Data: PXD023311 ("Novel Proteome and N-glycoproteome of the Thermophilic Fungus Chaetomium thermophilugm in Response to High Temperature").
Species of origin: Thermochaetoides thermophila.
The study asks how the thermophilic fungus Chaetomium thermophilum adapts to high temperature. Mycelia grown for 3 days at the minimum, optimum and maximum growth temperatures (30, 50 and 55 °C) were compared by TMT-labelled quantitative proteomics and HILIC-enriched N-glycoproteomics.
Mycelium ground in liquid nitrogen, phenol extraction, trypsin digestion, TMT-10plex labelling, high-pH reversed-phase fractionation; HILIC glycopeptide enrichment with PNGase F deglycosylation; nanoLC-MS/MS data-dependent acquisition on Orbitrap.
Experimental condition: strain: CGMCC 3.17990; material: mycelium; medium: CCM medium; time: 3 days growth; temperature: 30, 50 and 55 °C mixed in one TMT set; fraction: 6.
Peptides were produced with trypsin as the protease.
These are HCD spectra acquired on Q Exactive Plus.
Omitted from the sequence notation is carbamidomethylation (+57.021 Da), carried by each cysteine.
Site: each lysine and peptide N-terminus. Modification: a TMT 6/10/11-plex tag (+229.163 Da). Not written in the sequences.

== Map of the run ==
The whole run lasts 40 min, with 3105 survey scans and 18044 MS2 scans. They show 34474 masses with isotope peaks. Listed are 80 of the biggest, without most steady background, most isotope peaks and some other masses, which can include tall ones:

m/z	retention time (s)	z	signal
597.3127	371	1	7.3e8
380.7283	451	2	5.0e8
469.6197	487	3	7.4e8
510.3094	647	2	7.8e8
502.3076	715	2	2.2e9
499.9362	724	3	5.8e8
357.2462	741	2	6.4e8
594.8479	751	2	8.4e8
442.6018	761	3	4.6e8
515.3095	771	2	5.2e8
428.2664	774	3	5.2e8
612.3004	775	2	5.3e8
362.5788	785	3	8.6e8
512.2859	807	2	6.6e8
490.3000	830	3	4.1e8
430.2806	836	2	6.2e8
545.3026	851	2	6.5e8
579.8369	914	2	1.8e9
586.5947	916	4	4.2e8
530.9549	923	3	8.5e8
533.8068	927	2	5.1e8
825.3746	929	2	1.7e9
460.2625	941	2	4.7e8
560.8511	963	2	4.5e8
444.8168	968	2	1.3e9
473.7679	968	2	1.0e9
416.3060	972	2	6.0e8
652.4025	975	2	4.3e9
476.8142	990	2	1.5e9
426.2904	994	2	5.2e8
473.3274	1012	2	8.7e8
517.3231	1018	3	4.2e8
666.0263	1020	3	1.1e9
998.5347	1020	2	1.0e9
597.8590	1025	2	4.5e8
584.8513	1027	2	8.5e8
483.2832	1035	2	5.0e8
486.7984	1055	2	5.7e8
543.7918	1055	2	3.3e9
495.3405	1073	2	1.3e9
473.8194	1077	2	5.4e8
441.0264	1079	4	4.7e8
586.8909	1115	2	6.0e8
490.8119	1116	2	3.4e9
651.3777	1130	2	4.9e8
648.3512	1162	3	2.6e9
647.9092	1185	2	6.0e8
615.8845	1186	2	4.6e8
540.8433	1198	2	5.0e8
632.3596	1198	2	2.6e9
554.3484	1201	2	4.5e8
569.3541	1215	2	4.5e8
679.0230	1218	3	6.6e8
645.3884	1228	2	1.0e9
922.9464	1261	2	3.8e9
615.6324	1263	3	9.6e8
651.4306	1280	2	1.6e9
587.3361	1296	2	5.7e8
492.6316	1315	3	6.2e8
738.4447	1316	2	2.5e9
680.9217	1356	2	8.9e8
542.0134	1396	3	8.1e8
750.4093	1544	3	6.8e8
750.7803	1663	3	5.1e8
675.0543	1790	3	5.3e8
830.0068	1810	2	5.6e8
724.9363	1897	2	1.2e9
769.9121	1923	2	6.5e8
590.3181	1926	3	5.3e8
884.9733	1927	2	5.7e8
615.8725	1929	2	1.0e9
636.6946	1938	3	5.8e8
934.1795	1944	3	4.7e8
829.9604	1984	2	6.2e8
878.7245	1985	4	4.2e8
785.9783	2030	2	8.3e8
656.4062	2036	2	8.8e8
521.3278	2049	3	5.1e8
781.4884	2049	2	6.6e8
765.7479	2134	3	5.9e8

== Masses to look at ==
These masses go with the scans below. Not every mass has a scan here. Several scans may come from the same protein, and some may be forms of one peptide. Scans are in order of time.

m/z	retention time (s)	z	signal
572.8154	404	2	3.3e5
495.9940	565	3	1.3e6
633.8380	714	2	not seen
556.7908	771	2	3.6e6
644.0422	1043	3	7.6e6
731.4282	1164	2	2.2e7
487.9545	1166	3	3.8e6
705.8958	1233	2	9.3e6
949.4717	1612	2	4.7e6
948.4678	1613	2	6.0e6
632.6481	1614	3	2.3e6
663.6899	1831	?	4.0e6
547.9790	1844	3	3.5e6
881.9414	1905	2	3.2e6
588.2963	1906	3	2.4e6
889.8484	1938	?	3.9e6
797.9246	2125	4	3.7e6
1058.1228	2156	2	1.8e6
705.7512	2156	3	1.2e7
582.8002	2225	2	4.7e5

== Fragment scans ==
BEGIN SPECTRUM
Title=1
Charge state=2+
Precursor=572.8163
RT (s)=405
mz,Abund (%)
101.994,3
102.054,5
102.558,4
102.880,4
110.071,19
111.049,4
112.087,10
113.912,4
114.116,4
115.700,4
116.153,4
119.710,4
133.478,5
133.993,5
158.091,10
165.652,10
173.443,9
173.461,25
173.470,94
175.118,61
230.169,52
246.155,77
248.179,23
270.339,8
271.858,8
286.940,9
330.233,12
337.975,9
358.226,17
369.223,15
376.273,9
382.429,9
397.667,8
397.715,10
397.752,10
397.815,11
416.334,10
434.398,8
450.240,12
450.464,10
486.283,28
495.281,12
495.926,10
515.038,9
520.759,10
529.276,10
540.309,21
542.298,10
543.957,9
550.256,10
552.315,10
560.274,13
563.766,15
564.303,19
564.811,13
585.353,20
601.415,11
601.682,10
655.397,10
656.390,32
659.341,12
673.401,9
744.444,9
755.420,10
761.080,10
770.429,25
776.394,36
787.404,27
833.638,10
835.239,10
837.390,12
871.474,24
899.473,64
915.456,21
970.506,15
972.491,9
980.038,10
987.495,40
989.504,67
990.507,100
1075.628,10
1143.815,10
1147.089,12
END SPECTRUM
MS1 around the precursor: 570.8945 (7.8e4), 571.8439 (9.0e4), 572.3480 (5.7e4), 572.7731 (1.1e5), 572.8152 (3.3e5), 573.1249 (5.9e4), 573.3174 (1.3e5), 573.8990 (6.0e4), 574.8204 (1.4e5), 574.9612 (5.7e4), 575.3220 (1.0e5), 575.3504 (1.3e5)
Peptide call: QQVANEAR (almost certain)
Protein: dual-specificity kinase (CTHT_0022290, G0S424, Chaetomium thermophilum)
Peak identities:
| m/z | ion |
|---|---|
| 102.05 | immonium E |
| 112.09 | immonium R-NH3 |
| 158.09 | y(1)-NH3 |
| 175.12 | y(1) |
| 230.17 | intact tag |
| 246.16 | y(2) |
| 330.23 | a(1) |
| 358.23 | b(1) |
| 486.28 | b(2) |
| 560.27 | y(5) |
| 564.30 | precursor-NH3²⁺ |
| 585.35 | b(3) |
| 656.39 | b(4) |
| 659.34 | y(6) |
| 770.43 | b(5) |
| 787.40 | y(7) |
| 871.47 | a(6) |
| 899.47 | b(6) |
| 970.51 | b(7) |

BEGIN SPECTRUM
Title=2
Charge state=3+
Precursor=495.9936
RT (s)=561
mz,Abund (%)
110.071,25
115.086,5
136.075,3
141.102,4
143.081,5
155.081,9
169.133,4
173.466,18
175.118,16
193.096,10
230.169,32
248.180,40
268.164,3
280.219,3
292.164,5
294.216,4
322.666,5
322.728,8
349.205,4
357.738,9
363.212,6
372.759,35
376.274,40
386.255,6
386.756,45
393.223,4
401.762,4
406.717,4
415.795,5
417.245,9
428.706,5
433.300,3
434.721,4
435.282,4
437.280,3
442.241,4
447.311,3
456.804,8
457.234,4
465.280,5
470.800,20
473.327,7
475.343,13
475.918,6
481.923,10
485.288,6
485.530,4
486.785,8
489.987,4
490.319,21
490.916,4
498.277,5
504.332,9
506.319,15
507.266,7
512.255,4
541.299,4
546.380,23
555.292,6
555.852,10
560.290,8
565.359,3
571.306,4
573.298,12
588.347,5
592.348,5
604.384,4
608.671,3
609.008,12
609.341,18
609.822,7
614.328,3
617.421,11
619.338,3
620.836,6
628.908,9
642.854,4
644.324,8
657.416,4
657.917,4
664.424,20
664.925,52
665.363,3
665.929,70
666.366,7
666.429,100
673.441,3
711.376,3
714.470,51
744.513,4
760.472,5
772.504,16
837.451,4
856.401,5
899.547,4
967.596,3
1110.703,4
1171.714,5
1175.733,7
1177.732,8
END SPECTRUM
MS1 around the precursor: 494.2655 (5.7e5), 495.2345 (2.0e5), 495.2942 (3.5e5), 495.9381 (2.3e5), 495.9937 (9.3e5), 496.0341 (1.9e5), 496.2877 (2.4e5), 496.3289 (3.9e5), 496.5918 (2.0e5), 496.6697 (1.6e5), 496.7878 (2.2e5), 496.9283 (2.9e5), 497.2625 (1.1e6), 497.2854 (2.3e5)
Peptide call: KGQPAAVK (almost certain)
Protein: Eukaryotic translation initiation factor 2A (CTHT_0017410, G0S2J1, Chaetomium thermophilum)
Peak identities:
| m/z | ion |
|---|---|
| 230.17 | intact tag |
| 294.22 | b(1)²⁺ |
| 322.73 | b(2)²⁺ |
| 357.74 | y(5)²⁺ |
| 376.27 | y(1) |
| 386.76 | b(3)²⁺ |
| 435.28 | b(4)²⁺ |
| 470.80 | b(5)²⁺ |
| 475.34 | y(2) |
| 489.99 | precursor-H2O³⁺ |
| 490.32 | precursor-NH3³⁺ |
| 506.32 | b(6)²⁺ |
| 546.38 | y(3) |
| 555.85 | b(7)²⁺ |
| 617.42 | y(4) |
| 714.47 | y(5) |
| 744.51 | a(3) |
| 772.50 | b(3) |
| 899.55 | y(7) |
| 1110.70 | b(7) |

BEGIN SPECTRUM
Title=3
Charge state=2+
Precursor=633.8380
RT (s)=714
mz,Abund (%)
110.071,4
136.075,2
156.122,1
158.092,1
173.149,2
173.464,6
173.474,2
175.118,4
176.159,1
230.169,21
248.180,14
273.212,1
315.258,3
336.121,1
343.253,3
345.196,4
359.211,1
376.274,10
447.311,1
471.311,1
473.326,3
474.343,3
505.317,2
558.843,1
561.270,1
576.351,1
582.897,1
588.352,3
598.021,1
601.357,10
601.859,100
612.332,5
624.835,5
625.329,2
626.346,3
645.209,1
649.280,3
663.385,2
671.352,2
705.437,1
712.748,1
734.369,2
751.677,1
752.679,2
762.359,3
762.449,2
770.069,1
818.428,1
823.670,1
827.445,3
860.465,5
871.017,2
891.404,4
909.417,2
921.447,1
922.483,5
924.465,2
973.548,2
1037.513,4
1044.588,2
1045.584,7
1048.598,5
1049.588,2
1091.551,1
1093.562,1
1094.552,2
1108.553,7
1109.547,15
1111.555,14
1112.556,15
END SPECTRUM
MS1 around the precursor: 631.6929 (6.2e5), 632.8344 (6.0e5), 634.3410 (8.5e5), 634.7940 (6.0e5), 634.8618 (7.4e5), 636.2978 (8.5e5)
Peptide call: DCGSIEK (highly likely)
Protein: Carboxy-cis,cis-muconate cyclase-like protein (CTHT_0043430, G0S8U3, Chaetomium thermophilum)
Peak identities:
| m/z | ion |
|---|---|
| 230.17 | intact tag |
| 345.20 | b(1) |
| 376.27 | y(1) |
| 505.32 | y(2) |
| 624.84 | precursor-H2O²⁺ |
| 625.33 | precursor-NH3²⁺ |
| 649.28 | b(4) |
| 705.44 | y(4) |
| 734.37 | a(5) |
| 762.36 | b(5) |
| 762.45 | y(5) |
| 891.40 | b(6) |
| 922.48 | y(6) |

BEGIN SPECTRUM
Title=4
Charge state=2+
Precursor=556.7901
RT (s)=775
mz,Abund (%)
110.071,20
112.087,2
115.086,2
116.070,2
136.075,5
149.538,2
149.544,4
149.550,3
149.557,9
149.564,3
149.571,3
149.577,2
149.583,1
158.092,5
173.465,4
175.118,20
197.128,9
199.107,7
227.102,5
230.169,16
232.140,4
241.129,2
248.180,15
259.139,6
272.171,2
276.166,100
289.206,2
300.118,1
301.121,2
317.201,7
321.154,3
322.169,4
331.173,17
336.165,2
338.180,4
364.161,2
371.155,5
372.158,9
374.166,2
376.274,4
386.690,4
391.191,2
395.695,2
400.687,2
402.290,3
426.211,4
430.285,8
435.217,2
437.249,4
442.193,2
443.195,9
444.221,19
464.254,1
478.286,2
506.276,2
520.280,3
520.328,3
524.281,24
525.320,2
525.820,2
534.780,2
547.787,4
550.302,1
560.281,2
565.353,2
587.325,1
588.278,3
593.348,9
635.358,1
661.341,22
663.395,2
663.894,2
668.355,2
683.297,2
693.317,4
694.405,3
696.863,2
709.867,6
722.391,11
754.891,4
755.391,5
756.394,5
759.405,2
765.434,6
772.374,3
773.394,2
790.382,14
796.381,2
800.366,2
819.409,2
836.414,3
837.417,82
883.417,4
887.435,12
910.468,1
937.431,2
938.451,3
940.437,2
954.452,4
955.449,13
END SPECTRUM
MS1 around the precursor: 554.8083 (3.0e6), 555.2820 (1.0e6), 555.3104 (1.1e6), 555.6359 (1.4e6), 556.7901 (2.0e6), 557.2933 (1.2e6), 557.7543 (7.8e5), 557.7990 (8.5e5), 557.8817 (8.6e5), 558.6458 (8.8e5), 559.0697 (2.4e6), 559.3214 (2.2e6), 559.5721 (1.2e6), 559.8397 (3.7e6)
Peptide call: SLYEDTR (almost certain)
Protein: Putative cytoplasm protein (CTHT_0005640, G0RY70, Chaetomium thermophilum)
Peak identities:
| m/z | ion |
|---|---|
| 112.09 | immonium R-NH3 |
| 136.08 | immonium Y |
| 158.09 | y(1)-NH3 |
| 175.12 | y(1) |
| 230.17 | intact tag |
| 259.14 | y(2)-NH3 |
| 276.17 | y(2) |
| 289.21 | a(1) |
| 317.20 | b(1) |
| 374.17 | y(3)-NH3 |
| 391.19 | y(3) |
| 402.29 | a(2) |
| 430.29 | b(2) |
| 547.79 | precursor-H2O²⁺ |
| 565.35 | a(3) |
| 593.35 | b(3) |
| 683.30 | y(5) |
| 722.39 | b(4) |
| 796.38 | y(6) |
| 819.41 | b(5)-H2O |
| 837.42 | b(5) |

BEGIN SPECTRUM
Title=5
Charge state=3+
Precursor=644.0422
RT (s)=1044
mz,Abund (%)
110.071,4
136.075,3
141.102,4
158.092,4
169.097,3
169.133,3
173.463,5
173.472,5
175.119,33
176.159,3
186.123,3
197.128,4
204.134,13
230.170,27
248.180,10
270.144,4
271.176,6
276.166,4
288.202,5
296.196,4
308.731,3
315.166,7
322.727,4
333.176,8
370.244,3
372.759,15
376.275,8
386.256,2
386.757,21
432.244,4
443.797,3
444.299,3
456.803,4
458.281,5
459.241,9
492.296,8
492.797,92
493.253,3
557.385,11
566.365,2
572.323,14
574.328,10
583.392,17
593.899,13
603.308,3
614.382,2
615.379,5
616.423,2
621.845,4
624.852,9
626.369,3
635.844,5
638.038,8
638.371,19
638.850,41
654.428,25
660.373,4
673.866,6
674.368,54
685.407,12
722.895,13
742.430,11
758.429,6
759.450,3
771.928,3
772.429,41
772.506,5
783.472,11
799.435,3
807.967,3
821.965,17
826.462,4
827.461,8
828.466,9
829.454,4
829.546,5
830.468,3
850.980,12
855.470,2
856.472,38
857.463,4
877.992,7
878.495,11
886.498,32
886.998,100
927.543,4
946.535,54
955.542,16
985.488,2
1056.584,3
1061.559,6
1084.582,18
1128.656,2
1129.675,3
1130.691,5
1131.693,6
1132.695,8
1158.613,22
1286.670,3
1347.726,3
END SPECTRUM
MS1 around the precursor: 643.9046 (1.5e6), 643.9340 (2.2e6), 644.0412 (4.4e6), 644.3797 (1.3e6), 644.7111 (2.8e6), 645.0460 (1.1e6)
Peptide call: GKQPDYEAPVVLR (almost certain)
Protein: Putative GTP-binding protein (CTHT_0024120, G0S5A5, Chaetomium thermophilum)
Peak identities:
| m/z | ion |
|---|---|
| 136.08 | immonium Y |
| 141.10 | internal AP-CO |
| 158.09 | y(1)-NH3 |
| 169.10 | internal AP |
| 169.13 | internal PV-CO |
| 175.12 | y(1) |
| 197.13 | internal PV |
| 230.17 | intact tag |
| 271.18 | y(2)-NH3 |
| 288.20 | y(2) |
| 296.20 | internal PVV |
| 322.73 | b(2)²⁺ |
| 370.24 | y(3)-NH3 |
| 386.76 | b(3)²⁺ |
| 492.80 | b(5)²⁺ |
| 566.37 | y(5)-NH3 |
| 574.33 | b(6)²⁺ |
| 583.39 | y(5) |
| 638.04 | precursor-H2O³⁺ |
| 638.37 | precursor-NH3³⁺ |
| 638.85 | b(7)²⁺ |
| 654.43 | y(6) |
| 674.37 | b(8)²⁺ |
| 722.90 | b(9)²⁺ |
| 772.43 | b(10)²⁺ |
| 772.51 | b(3) |
| 783.47 | y(7) |
| 821.97 | b(11)²⁺ |
| 946.54 | y(8) |
| 1061.56 | y(9) |
| 1158.61 | y(10) |
| 1286.67 | y(11) |
| 1347.73 | b(8) |

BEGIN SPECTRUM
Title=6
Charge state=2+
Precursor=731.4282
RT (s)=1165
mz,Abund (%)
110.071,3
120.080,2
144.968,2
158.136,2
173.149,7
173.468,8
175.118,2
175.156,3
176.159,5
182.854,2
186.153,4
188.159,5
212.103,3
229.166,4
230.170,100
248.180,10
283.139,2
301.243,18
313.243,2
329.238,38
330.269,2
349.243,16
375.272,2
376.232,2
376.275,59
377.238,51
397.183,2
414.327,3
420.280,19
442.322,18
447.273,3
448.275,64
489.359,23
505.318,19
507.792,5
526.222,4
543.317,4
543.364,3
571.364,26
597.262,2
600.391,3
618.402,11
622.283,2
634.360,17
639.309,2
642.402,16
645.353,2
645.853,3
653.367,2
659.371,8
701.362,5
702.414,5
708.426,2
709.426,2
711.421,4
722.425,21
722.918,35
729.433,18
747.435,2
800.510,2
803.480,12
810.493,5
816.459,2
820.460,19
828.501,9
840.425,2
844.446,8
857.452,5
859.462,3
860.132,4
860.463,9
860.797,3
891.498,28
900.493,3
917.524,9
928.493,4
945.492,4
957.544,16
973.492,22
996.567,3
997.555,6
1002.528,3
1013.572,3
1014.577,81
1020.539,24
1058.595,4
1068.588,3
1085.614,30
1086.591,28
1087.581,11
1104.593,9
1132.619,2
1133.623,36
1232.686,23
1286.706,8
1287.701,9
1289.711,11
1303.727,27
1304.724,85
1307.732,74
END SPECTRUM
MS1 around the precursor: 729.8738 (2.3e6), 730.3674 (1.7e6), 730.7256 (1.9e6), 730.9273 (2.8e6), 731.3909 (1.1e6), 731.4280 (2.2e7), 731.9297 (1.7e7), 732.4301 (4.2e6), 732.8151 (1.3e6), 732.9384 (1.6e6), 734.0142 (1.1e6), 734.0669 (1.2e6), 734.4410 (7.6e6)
Peptide call: VLEASVEEK (almost certain)
Protein: Uncharacterized protein (CTHT_0011630, G0S0Y0, Chaetomium thermophilum)
Peak identities:
| m/z | ion |
|---|---|
| 230.17 | intact tag |
| 301.24 | a(1) |
| 329.24 | b(1) |
| 376.28 | y(1) |
| 414.33 | a(2) |
| 442.32 | b(2) |
| 505.32 | y(2) |
| 543.36 | a(3) |
| 571.36 | b(3) |
| 634.36 | y(3) |
| 642.40 | b(4) |
| 711.42 | b(5)-H2O |
| 722.43 | precursor-H2O²⁺ |
| 722.92 | precursor-NH3²⁺ |
| 729.43 | b(5) |
| 800.51 | a(6) |
| 810.49 | b(6)-H2O |
| 820.46 | y(5) |
| 828.50 | b(6) |
| 891.50 | y(6) |
| 957.54 | b(7) |
| 1002.53 | y(7)-H2O |
| 1020.54 | y(7) |
| 1058.60 | a(8) |
| 1086.59 | b(8) |
| 1133.62 | y(8) |

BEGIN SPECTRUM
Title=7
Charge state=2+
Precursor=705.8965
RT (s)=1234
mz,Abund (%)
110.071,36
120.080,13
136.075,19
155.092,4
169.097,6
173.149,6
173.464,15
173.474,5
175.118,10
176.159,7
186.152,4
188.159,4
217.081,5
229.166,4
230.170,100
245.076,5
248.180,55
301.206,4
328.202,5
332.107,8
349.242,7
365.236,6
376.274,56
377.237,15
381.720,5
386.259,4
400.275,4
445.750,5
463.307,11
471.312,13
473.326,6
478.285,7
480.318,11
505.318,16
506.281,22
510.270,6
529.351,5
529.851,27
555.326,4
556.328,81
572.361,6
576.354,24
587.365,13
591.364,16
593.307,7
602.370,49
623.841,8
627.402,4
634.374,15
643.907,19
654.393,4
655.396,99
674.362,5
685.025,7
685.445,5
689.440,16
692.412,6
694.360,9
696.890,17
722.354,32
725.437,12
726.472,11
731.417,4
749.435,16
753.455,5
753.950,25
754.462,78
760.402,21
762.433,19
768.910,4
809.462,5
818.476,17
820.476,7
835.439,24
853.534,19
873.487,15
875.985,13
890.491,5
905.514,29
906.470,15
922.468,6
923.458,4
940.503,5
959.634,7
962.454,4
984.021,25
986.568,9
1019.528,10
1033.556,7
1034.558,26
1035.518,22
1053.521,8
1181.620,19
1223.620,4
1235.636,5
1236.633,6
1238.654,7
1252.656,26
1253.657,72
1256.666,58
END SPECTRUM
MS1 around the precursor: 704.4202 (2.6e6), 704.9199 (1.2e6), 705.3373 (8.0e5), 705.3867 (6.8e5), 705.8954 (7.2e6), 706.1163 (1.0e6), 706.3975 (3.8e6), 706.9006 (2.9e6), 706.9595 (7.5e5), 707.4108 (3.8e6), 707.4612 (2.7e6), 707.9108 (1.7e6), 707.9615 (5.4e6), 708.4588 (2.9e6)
Peptide call: FESEIAEK (almost certain)
Protein: Lon protease homolog 2, peroxisomal (CTHT_0033370, G0S5R7, Chaetomium thermophilum)
Peak identities:
| m/z | ion |
|---|---|
| 120.08 | immonium F |
| 230.17 | intact tag |
| 349.24 | a(1) |
| 376.27 | y(1) |
| 377.24 | b(1) |
| 478.29 | a(2) |
| 505.32 | y(2) |
| 506.28 | b(2) |
| 576.35 | y(3) |
| 593.31 | b(3) |
| 689.44 | y(4) |
| 694.36 | a(4) |
| 696.89 | precursor-H2O²⁺ |
| 722.35 | b(4) |
| 818.48 | y(5) |
| 835.44 | b(5) |
| 905.51 | y(6) |
| 906.47 | b(6) |
| 1034.56 | y(7) |
| 1035.52 | b(7) |
Another precursor seems to contribute: GIAYQQEFGAAGTGASK (3+), giving b(2) 400.28, y(2) 463.31, b(3) 471.31, y(4) 591.36, b(4) 634.37, y(5) 692.41, y(6) 749.44, b(5) 762.43, y(7) 820.48, b(6) 890.49, b(7) 1019.53, b(9) 1223.62

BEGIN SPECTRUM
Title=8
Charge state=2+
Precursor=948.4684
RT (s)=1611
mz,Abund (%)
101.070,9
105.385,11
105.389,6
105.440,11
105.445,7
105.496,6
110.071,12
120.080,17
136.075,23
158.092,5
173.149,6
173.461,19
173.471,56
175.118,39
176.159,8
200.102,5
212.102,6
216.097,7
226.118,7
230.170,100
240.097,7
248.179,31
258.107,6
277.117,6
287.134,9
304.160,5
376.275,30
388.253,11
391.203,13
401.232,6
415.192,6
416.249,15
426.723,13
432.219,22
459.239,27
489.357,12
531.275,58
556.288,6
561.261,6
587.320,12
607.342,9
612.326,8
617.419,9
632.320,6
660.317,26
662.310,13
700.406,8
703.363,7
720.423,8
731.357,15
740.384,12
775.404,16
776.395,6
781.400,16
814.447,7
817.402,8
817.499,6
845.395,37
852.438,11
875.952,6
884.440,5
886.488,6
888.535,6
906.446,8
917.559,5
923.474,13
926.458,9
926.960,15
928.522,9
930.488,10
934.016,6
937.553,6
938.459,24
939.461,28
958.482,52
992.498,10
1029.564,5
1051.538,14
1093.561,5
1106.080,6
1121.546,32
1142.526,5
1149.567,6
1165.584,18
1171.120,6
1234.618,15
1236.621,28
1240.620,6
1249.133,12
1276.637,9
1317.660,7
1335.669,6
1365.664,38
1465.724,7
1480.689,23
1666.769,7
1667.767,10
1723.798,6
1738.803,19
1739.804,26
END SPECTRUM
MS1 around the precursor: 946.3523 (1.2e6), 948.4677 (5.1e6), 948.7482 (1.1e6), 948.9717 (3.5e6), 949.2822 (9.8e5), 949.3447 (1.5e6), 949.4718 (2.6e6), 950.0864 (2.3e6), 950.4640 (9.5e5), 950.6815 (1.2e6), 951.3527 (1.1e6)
Peptide call: WDEANLYLTEQER (almost certain)
Protein: Glc8 protein (CTHT_0050510, G0SD23, Chaetomium thermophilum)
Peak identities:
| m/z | ion |
|---|---|
| 101.07 | immonium Q |
| 136.08 | immonium Y |
| 158.09 | y(1)-NH3 |
| 175.12 | y(1) |
| 230.17 | intact tag |
| 240.10 | internal EQ-H2O |
| 258.11 | internal EQ |
| 287.13 | y(2)-NH3 |
| 304.16 | y(2) |
| 388.25 | a(1) |
| 415.19 | y(3)-NH3 |
| 416.25 | b(1) |
| 432.22 | y(3) |
| 531.28 | b(2) |
| 561.26 | y(4) |
| 632.32 | a(3) |
| 660.32 | b(3) |
| 662.31 | y(5) |
| 703.36 | a(4) |
| 731.36 | b(4) |
| 817.40 | a(5) |
| 845.40 | b(5) |
| 930.49 | a(6) |
| 938.46 | y(7) |
| 939.46 | precursor-H2O²⁺ |
| 958.48 | b(6) |
| 1051.54 | y(8) |
| 1121.55 | b(7) |
| 1165.58 | y(9) |
| 1234.62 | b(8) |
| 1236.62 | y(10) |
| 1317.66 | b(9)-H2O |
| 1335.67 | b(9) |
| 1365.66 | y(11) |
| 1480.69 | y(12) |

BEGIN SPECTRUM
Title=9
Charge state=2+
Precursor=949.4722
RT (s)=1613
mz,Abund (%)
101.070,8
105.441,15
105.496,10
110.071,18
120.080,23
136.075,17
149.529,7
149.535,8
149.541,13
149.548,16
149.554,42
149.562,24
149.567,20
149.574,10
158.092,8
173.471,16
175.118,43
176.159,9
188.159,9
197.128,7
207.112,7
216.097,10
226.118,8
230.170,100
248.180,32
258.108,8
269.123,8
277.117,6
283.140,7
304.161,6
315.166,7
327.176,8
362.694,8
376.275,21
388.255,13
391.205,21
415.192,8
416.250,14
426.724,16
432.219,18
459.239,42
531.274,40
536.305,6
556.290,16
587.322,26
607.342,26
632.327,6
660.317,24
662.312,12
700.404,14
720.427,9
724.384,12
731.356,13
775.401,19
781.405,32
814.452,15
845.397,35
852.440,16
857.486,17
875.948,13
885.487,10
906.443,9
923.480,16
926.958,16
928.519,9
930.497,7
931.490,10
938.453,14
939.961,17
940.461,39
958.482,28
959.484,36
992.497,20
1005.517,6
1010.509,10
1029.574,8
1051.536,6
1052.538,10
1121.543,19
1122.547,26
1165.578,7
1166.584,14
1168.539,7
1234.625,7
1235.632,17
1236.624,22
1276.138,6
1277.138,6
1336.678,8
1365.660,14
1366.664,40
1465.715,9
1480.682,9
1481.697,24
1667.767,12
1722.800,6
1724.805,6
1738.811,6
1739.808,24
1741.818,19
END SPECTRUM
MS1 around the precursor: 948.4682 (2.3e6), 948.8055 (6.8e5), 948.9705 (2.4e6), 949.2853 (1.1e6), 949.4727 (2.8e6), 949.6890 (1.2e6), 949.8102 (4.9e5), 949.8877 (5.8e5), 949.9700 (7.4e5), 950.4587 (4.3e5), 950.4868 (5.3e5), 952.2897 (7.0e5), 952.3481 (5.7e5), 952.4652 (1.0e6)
Peptide call: WDEANLYLTEQER via the M+2 peak (almost certain)
Protein: Glc8 protein (CTHT_0050510, G0SD23, Chaetomium thermophilum)
Peak identities:
| m/z | ion |
|---|---|
| 101.07 | immonium Q |
| 136.08 | immonium Y |
| 158.09 | y(1)-NH3 |
| 175.12 | y(1) |
| 230.17 | intact tag |
| 304.16 | y(2) |
| 388.26 | a(1) |
| 415.19 | y(3)-NH3 |
| 416.25 | b(1) |
| 432.22 | y(3) |
| 531.27 | b(2) |
| 632.33 | a(3) |
| 660.32 | b(3) |
| 662.31 | y(5) |
| 731.36 | b(4) |
| 775.40 | y(6) |
| 845.40 | b(5) |
| 938.45 | y(7) |
| 939.96 | precursor-NH3²⁺ |
| 940.46 | b(6)-H2O |
| 958.48 | b(6) |
| 959.48 | b(6) M+1 |
| 1051.54 | y(8) |
| 1052.54 | y(8) M+1 |
| 1121.54 | b(7) |
| 1122.55 | b(7) M+1 |
| 1165.58 | y(9) |
| 1166.58 | y(9) M+1 |
| 1234.63 | b(8) |
| 1235.63 | b(8) M+1 |
| 1236.62 | y(10) |
| 1365.66 | y(11) |
| 1366.66 | y(11) M+1 |
| 1480.68 | y(12) |
| 1481.70 | y(12) M+1 |

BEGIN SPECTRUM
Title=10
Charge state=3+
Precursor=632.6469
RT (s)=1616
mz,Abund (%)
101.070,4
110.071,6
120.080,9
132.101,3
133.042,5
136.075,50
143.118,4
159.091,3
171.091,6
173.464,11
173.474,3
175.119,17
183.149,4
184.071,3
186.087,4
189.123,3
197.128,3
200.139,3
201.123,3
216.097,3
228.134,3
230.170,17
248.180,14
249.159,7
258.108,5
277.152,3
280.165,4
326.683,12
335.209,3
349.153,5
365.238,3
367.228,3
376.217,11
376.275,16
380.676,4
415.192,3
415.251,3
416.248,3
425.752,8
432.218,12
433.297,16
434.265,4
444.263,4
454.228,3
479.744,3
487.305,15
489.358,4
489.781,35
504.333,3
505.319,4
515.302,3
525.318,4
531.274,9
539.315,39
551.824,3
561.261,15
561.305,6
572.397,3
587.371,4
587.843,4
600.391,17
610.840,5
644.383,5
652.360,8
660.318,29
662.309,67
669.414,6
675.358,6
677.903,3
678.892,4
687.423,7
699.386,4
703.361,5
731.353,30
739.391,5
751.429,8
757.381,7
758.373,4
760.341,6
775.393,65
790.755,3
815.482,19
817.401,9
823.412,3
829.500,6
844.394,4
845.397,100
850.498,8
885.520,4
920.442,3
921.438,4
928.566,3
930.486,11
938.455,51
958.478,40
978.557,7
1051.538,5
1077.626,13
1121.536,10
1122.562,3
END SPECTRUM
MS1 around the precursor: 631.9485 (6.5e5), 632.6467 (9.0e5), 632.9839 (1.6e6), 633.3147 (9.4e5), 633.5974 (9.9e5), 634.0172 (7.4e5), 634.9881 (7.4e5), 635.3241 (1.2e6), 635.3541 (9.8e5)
Same neutral mass as scan 8, at another charge and at about the same time. The peaks in common include scan 8's b(6), b(7), y(1), y(3), y(4), y(5), y(7) and y(8).
Peptide call: WDEANLYLTEQER (almost certain)
Protein: Glc8 protein (CTHT_0050510, G0SD23, Chaetomium thermophilum)
Peak identities:
| m/z | ion |
|---|---|
| 101.07 | immonium Q |
| 136.08 | immonium Y |
| 159.09 | immonium W |
| 175.12 | y(1) |
| 186.09 | internal AN |
| 200.14 | internal NL-CO |
| 228.13 | internal NL |
| 230.17 | intact tag |
| 249.16 | internal LY-CO |
| 258.11 | internal EQ |
| 277.15 | internal LY |
| 415.19 | y(3)-NH3 |
| 416.25 | b(1) |
| 432.22 | y(3) |
| 531.27 | b(2) |
| 561.26 | y(4) |
| 660.32 | b(3) |
| 662.31 | y(5) |
| 703.36 | a(4) |
| 731.35 | b(4) |
| 757.38 | y(6)-H2O |
| 775.39 | y(6) |
| 817.40 | a(5) |
| 845.40 | b(5) |
| 920.44 | y(7)-H2O |
| 921.44 | y(7)-H2O M+1 |
| 930.49 | a(6) |
| 938.46 | y(7) |
| 958.48 | b(6) |
| 1051.54 | y(8) |
| 1121.54 | b(7) |

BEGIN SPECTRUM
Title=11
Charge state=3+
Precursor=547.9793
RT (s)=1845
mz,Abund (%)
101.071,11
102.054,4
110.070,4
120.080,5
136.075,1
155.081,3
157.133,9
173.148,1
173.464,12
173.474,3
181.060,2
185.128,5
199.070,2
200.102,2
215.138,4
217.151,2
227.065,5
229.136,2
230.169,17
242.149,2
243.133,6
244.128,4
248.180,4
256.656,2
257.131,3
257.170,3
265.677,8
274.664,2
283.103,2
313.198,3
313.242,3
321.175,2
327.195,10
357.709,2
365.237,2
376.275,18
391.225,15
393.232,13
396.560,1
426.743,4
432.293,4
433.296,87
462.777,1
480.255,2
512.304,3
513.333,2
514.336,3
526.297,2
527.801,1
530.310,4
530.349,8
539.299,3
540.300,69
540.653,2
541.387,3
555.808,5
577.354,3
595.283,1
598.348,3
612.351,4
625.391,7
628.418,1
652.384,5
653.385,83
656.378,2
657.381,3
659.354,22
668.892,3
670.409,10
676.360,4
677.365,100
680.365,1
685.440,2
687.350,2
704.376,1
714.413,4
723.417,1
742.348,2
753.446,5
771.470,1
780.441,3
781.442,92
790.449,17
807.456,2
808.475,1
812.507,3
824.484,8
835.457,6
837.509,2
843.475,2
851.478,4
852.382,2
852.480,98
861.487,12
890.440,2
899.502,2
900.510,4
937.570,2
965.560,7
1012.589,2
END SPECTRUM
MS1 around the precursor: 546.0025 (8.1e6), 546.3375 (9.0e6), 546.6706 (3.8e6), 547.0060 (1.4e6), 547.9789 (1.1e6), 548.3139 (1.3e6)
Peptide call: YFIQAIEDGK (almost certain)
Protein: Putative cytoplasm protein (CTHT_0005640, G0RY70, Chaetomium thermophilum)
Peak identities:
| m/z | ion |
|---|---|
| 101.07 | immonium Q |
| 102.05 | immonium E |
| 120.08 | immonium F |
| 136.08 | immonium Y |
| 157.13 | internal AI-CO |
| 185.13 | internal AI |
| 200.10 | internal QA |
| 215.14 | internal IE-CO |
| 217.15 | y(2)²⁺ |
| 230.17 | intact tag |
| 242.15 | internal IQ |
| 243.13 | internal IE |
| 274.66 | y(3)²⁺ |
| 365.24 | a(1) |
| 376.28 | y(1) |
| 393.23 | b(1) |
| 433.30 | y(2) |
| 512.30 | a(2) |
| 530.31 | y(3)-H2O |
| 540.30 | b(2) |
| 625.39 | a(3) |
| 653.39 | b(3) |
| 659.35 | y(4)-H2O |
| 677.37 | y(4) |
| 753.45 | a(4) |
| 781.44 | b(4) |
| 790.45 | y(5) |
| 824.48 | a(5) |
| 835.46 | b(5)-NH3 |
| 843.48 | y(6)-H2O |
| 852.48 | b(5) |
| 861.49 | y(6) |
| 937.57 | a(6) |
| 965.56 | b(6) |

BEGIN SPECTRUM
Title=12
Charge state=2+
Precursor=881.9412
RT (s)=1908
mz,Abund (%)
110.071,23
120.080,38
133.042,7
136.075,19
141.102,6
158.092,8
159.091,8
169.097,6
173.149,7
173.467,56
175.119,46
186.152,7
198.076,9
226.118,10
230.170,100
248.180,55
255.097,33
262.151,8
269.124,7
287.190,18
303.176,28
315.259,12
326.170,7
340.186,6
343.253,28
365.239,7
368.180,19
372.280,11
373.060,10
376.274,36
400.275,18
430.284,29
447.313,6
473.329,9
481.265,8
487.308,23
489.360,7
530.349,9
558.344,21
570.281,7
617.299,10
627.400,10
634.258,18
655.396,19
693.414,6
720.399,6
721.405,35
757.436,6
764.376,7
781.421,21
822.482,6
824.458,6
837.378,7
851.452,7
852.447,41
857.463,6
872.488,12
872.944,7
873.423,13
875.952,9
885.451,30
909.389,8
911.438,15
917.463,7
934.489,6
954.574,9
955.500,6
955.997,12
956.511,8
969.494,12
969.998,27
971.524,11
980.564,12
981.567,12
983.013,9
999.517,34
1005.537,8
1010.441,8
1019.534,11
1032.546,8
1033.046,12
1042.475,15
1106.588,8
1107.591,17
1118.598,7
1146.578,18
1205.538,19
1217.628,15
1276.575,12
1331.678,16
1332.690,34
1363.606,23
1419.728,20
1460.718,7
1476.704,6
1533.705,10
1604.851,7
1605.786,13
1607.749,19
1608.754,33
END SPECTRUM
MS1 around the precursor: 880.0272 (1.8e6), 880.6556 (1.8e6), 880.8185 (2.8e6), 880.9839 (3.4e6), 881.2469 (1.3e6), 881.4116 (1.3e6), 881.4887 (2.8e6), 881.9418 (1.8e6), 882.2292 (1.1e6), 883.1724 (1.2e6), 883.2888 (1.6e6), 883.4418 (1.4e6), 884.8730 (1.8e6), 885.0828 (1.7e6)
Peptide call: GLSAYMFFANEQR (almost certain)
Protein: Non-histone chromosomal protein 6 (CTHT_0010300, G0S0K1, Chaetomium thermophilum)
Peak identities:
| m/z | ion |
|---|---|
| 120.08 | immonium F |
| 136.08 | immonium Y |
| 158.09 | y(1)-NH3 |
| 175.12 | y(1) |
| 230.17 | intact tag |
| 287.19 | b(1) |
| 303.18 | y(2) |
| 372.28 | a(2) |
| 400.28 | b(2) |
| 487.31 | b(3) |
| 530.35 | a(4) |
| 558.34 | b(4) |
| 617.30 | y(5) |
| 693.41 | a(5) |
| 721.41 | b(5) |
| 764.38 | y(6) |
| 852.45 | b(6) |
| 872.94 | precursor-H2O²⁺ |
| 873.42 | precursor-NH3²⁺ |
| 911.44 | y(7) |
| 971.52 | a(7) |
| 999.52 | b(7) |
| 1042.48 | y(8) |
| 1146.58 | b(8) |
| 1205.54 | y(9) |
| 1217.63 | b(9) |
| 1276.58 | y(10) |
| 1331.68 | b(10) |
| 1363.61 | y(11) |
| 1460.72 | b(11) |
| 1476.70 | y(12) |
Another precursor seems to contribute: LSPQPLDFLTSASR (2+), giving y(2) 262.15, b(2) 430.28, b(4) 655.40, y(7) 781.42, b(7) 980.56, y(10) 1106.59

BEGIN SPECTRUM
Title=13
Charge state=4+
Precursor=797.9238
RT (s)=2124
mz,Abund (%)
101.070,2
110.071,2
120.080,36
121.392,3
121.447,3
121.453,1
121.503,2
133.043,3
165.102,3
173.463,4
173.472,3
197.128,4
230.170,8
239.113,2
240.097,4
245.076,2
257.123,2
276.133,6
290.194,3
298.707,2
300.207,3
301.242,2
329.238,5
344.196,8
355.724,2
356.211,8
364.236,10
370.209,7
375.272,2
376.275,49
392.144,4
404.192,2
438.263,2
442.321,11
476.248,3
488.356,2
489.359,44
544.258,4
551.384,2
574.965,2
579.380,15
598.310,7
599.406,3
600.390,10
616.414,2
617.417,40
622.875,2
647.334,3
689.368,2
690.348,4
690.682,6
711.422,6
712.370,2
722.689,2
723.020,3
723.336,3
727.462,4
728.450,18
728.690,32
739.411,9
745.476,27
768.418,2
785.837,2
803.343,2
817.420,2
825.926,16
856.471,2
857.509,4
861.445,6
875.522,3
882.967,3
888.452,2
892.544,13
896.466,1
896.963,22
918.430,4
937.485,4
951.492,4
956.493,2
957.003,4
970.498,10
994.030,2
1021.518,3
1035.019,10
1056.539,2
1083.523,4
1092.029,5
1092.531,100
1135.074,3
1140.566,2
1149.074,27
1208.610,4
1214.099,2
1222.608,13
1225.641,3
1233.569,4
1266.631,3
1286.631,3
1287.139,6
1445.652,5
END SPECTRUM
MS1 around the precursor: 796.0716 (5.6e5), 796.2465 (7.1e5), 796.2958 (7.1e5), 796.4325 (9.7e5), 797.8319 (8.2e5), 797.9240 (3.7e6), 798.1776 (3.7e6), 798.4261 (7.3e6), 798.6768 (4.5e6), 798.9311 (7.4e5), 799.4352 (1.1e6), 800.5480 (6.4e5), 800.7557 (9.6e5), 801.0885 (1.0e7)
Peptide call: VIHCPDTVDRLDAAFEDLFQQLK (almost certain)
Protein: Lon protease homolog 2, peroxisomal (CTHT_0033370, G0S5R7, Chaetomium thermophilum)
Peak identities:
| m/z | ion |
|---|---|
| 101.07 | immonium Q |
| 110.07 | immonium H |
| 120.08 | immonium F |
| 133.04 | immonium C(cam) |
| 230.17 | intact tag |
| 245.08 | internal ED |
| 257.12 | internal QQ |
| 276.13 | internal FQ |
| 290.19 | b(3)²⁺ |
| 301.24 | a(1) |
| 329.24 | b(1) |
| 370.21 | b(4)²⁺ |
| 376.28 | y(1) |
| 392.14 | internal FED |
| 404.19 | internal FQQ |
| 438.26 | y(5)-NH3²⁺ |
| 442.32 | b(2) |
| 476.25 | b(6)²⁺ |
| 489.36 | y(2) |
| 551.38 | a(3) |
| 579.38 | b(3) |
| 598.31 | b(14)³⁺ |
| 599.41 | y(3)-H2O |
| 600.39 | y(3)-NH3 |
| 617.42 | y(3) |
| 647.33 | b(15)³⁺ |
| 690.35 | b(16)³⁺ |
| 690.68 | b(16)³⁺ M+1 |
| 727.46 | y(4)-H2O |
| 728.45 | y(4)-NH3 |
| 728.69 | b(17)³⁺ |
| 739.41 | b(4) |
| 745.48 | y(4) |
| 768.42 | b(11)²⁺ |
| 825.93 | b(12)²⁺ |
| 861.45 | b(13)²⁺ |
| 875.52 | y(5)-NH3 |
| 888.45 | b(14)-NH3²⁺ |
| 892.54 | y(5) |
| 896.96 | b(14)²⁺ |
| 951.49 | b(6) |
| 970.50 | b(15)²⁺ |
| 1035.02 | b(16)²⁺ |
| 1083.52 | b(17)-H2O²⁺ |
| 1092.53 | b(17)²⁺ |
| 1140.57 | b(18)-NH3²⁺ |
| 1149.07 | b(18)²⁺ |
| 1214.10 | b(19)-NH3²⁺ |
| 1222.61 | b(19)²⁺ |
| 1225.64 | y(19)²⁺ |
| 1266.63 | b(9) |
| 1286.63 | b(20)²⁺ |
| 1287.14 | b(20)²⁺ M+1 |

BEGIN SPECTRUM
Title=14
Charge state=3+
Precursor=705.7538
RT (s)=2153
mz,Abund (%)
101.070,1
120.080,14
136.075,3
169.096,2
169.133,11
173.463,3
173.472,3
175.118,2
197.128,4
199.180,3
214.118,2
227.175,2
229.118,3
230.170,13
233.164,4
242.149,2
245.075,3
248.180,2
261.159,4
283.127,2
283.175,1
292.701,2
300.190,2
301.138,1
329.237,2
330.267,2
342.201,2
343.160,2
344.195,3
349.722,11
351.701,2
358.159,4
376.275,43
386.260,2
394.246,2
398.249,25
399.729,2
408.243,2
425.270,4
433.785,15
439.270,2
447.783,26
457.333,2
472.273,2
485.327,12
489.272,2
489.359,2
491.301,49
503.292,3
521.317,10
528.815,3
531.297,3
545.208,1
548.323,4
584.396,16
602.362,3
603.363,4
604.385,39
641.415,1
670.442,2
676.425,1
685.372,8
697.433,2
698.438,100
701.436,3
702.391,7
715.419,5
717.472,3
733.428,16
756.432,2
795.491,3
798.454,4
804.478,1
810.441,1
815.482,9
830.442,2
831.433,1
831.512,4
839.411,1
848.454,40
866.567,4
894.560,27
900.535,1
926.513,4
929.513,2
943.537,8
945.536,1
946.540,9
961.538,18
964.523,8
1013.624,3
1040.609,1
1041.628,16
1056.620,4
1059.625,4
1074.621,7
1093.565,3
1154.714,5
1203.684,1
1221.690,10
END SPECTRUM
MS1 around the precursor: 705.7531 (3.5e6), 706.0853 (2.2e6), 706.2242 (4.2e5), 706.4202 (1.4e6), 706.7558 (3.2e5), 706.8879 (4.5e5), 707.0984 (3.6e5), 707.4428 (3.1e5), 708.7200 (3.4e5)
Peptide call: VGVVNPVFLLDEIDK (almost certain)
Protein: Lon protease homolog 2, peroxisomal (CTHT_0033370, G0S5R7, Chaetomium thermophilum)
Peak identities:
| m/z | ion |
|---|---|
| 120.08 | immonium F |
| 169.13 | internal PV-CO |
| 197.13 | internal PV |
| 199.18 | internal LL-CO |
| 214.12 | internal VN |
| 227.18 | internal LL |
| 229.12 | internal LD |
| 230.17 | intact tag |
| 233.16 | internal FL-CO |
| 245.08 | internal DE |
| 261.16 | internal FL |
| 329.24 | b(1) |
| 342.20 | internal LLD |
| 344.20 | internal PVF |
| 358.16 | internal LDE |
| 376.28 | y(1) |
| 386.26 | b(2) |
| 457.33 | a(3) |
| 472.27 | y(6)-H2O²⁺ |
| 485.33 | b(3) |
| 489.27 | internal FLLD |
| 491.30 | y(2) |
| 528.82 | y(7)-H2O²⁺ |
| 584.40 | b(4) |
| 604.39 | y(3) |
| 670.44 | a(5) |
| 698.44 | b(5) |
| 715.42 | y(4)-H2O |
| 733.43 | y(4) |
| 795.49 | b(6) |
| 830.44 | y(5)-H2O |
| 831.43 | y(5)-NH3 |
| 848.45 | y(5) |
| 866.57 | a(7) |
| 894.56 | b(7) |
| 961.54 | y(6) |
| 1041.63 | b(8) |
| 1056.62 | y(7)-H2O |
| 1074.62 | y(7) |
| 1154.71 | b(9) |
| 1203.68 | y(8)-H2O |
| 1221.69 | y(8) |

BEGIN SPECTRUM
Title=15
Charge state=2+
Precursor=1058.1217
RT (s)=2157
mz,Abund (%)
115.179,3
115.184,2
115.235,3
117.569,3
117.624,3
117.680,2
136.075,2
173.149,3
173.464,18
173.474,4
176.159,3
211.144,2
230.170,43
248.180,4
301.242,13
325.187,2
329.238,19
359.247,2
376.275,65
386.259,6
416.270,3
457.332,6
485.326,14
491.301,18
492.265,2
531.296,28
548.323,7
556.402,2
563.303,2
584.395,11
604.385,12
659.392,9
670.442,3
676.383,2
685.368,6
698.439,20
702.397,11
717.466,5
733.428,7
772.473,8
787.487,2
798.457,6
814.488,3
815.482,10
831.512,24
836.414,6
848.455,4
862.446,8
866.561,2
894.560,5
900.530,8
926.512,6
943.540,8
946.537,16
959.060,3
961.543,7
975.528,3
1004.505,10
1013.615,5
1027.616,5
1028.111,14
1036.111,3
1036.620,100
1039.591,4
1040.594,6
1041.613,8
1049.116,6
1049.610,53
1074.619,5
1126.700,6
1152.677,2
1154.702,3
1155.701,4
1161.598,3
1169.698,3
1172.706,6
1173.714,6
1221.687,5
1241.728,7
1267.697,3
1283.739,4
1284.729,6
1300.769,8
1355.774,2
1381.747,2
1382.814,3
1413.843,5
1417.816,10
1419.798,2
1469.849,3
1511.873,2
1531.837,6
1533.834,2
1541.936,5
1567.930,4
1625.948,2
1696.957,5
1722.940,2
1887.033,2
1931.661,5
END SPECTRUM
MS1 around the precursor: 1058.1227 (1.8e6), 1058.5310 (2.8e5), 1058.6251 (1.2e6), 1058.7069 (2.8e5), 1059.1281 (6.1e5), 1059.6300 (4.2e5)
The same neutral mass as scan 14, in a different charge state and at about the same time. Recurring here: scan 14's y(1), y(2), y(3), y(4), y(5), y(6), y(7) and y(8).
Peptide call: VGVVNPVFLLDEIDK (almost certain)
Protein: Lon protease homolog 2, peroxisomal (CTHT_0033370, G0S5R7, Chaetomium thermophilum)
Peak identities:
| m/z | ion |
|---|---|
| 230.17 | intact tag |
| 301.24 | a(1) |
| 329.24 | b(1) |
| 359.25 | y(1)-NH3 |
| 376.28 | y(1) |
| 386.26 | b(2) |
| 457.33 | a(3) |
| 485.33 | b(3) |
| 491.30 | y(2) |
| 556.40 | a(4) |
| 584.40 | b(4) |
| 604.39 | y(3) |
| 670.44 | a(5) |
| 698.44 | b(5) |
| 733.43 | y(4) |
| 848.46 | y(5) |
| 866.56 | a(7) |
| 894.56 | b(7) |
| 961.54 | y(6) |
| 1041.61 | b(8) |
| 1049.12 | precursor-H2O²⁺ |
| 1049.61 | precursor-NH3²⁺ |
| 1074.62 | y(7) |
| 1154.70 | b(9) |
| 1155.70 | b(9) M+1 |
| 1221.69 | y(8) |
| 1382.81 | b(11) |
| 1417.82 | y(10) |
| 1511.87 | b(12) |
| 1531.84 | y(11) |
| 1722.94 | b(14)-NH3 |

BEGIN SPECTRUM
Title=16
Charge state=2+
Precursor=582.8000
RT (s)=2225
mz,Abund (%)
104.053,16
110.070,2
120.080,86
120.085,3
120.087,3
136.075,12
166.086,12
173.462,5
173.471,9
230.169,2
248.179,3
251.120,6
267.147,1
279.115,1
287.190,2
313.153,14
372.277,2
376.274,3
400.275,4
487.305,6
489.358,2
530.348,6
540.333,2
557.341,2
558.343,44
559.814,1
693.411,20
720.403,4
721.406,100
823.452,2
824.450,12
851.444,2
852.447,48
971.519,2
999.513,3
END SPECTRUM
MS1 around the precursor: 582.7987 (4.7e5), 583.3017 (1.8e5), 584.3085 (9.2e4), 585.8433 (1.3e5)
Relative to scan 12, the neutral mass is about 598.28 Da lighter. The peaks in common include scan 12's b(1), b(2), b(3), b(4), b(5), b(6) and b(7). Shifted by that mass: that scan's y(7) to 313.15 (y(2) here).
Peptide call: GLSAYMFF (almost certain)
Protein: Non-histone chromosomal protein 6 (CTHT_0010300, G0S0K1, Chaetomium thermophilum)
Peak identities:
| m/z | ion |
|---|---|
| 104.05 | immonium M |
| 120.08 | immonium F |
| 136.08 | immonium Y |
| 166.09 | y(1) |
| 230.17 | intact tag |
| 251.12 | internal MF-CO |
| 279.12 | internal MF |
| 287.19 | b(1) |
| 313.15 | y(2) |
| 372.28 | a(2) |
| 400.28 | b(2) |
| 487.31 | b(3) |
| 530.35 | a(4) |
| 540.33 | b(4)-H2O |
| 558.34 | b(4) |
| 693.41 | a(5) |
| 721.41 | b(5) |
| 824.45 | a(6) |
| 852.45 | b(6) |
| 971.52 | a(7) |
| 999.51 | b(7) |

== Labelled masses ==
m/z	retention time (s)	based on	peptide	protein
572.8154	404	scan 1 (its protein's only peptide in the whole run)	QQVANEAR	dual-specificity kinase (G0S424) (rests on one peptide)
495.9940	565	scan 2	KGQPAAVK	Eukaryotic translation initiation factor 2A (G0S2J1)
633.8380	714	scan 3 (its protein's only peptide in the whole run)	DCGSIEK	Carboxy-cis,cis-muconate cyclase-like protein (G0S8U3) (rests on one peptide)
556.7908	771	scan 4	SLYEDTR	Putative cytoplasm protein (G0RY70)
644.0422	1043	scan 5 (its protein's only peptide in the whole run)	GKQPDYEAPVVLR	Putative GTP-binding protein (G0S5A5) (rests on one peptide)
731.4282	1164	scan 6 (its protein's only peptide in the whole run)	VLEASVEEK	Uncharacterized protein (G0S0Y0) (rests on one peptide)
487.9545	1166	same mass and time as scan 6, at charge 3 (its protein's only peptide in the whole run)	VLEASVEEK	Uncharacterized protein (G0S0Y0) (rests on one peptide)
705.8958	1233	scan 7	FESEIAEK	Lon protease homolog 2, peroxisomal (G0S5R7)
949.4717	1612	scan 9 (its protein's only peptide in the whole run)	WDEANLYLTEQER via the M+2 peak	Glc8 protein (G0SD23) (rests on one peptide)
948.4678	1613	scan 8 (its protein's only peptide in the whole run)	WDEANLYLTEQER	Glc8 protein (G0SD23) (rests on one peptide)
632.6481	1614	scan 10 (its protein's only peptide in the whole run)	WDEANLYLTEQER	Glc8 protein (G0SD23) (rests on one peptide)
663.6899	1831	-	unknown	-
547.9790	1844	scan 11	YFIQAIEDGK	Putative cytoplasm protein (G0RY70)
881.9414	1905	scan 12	GLSAYMFFANEQR	Non-histone chromosomal protein 6 (G0S0K1)
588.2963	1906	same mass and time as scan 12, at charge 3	GLSAYMFFANEQR	Non-histone chromosomal protein 6 (G0S0K1)
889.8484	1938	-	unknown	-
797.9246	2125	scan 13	VIHCPDTVDRLDAAFEDLFQQLK	Lon protease homolog 2, peroxisomal (G0S5R7)
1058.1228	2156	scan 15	VGVVNPVFLLDEIDK	Lon protease homolog 2, peroxisomal (G0S5R7)
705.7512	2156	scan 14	VGVVNPVFLLDEIDK	Lon protease homolog 2, peroxisomal (G0S5R7)
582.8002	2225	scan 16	GLSAYMFF	Non-histone chromosomal protein 6 (G0S0K1)

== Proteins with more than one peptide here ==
- Scans 4 and 11: 2 peptides of Putative cytoplasm protein (CTHT_0005640, G0RY70, Chaetomium thermophilum). These scans cover residues 130-136 and 180-189 of its 369 residues.
- Scans 7, 13, 14 and 15: 3 peptides of Lon protease homolog 2, peroxisomal (CTHT_0033370, G0S5R7, Chaetomium thermophilum). These scans cover residues 154-176, 565-579 and 743-750 of its 954 residues.
- Scans 12 and 16: 2 peptides of Non-histone chromosomal protein 6 (CTHT_0010300, G0S0K1, Chaetomium thermophilum). These scans cover residues 28-40 of its 104 residues.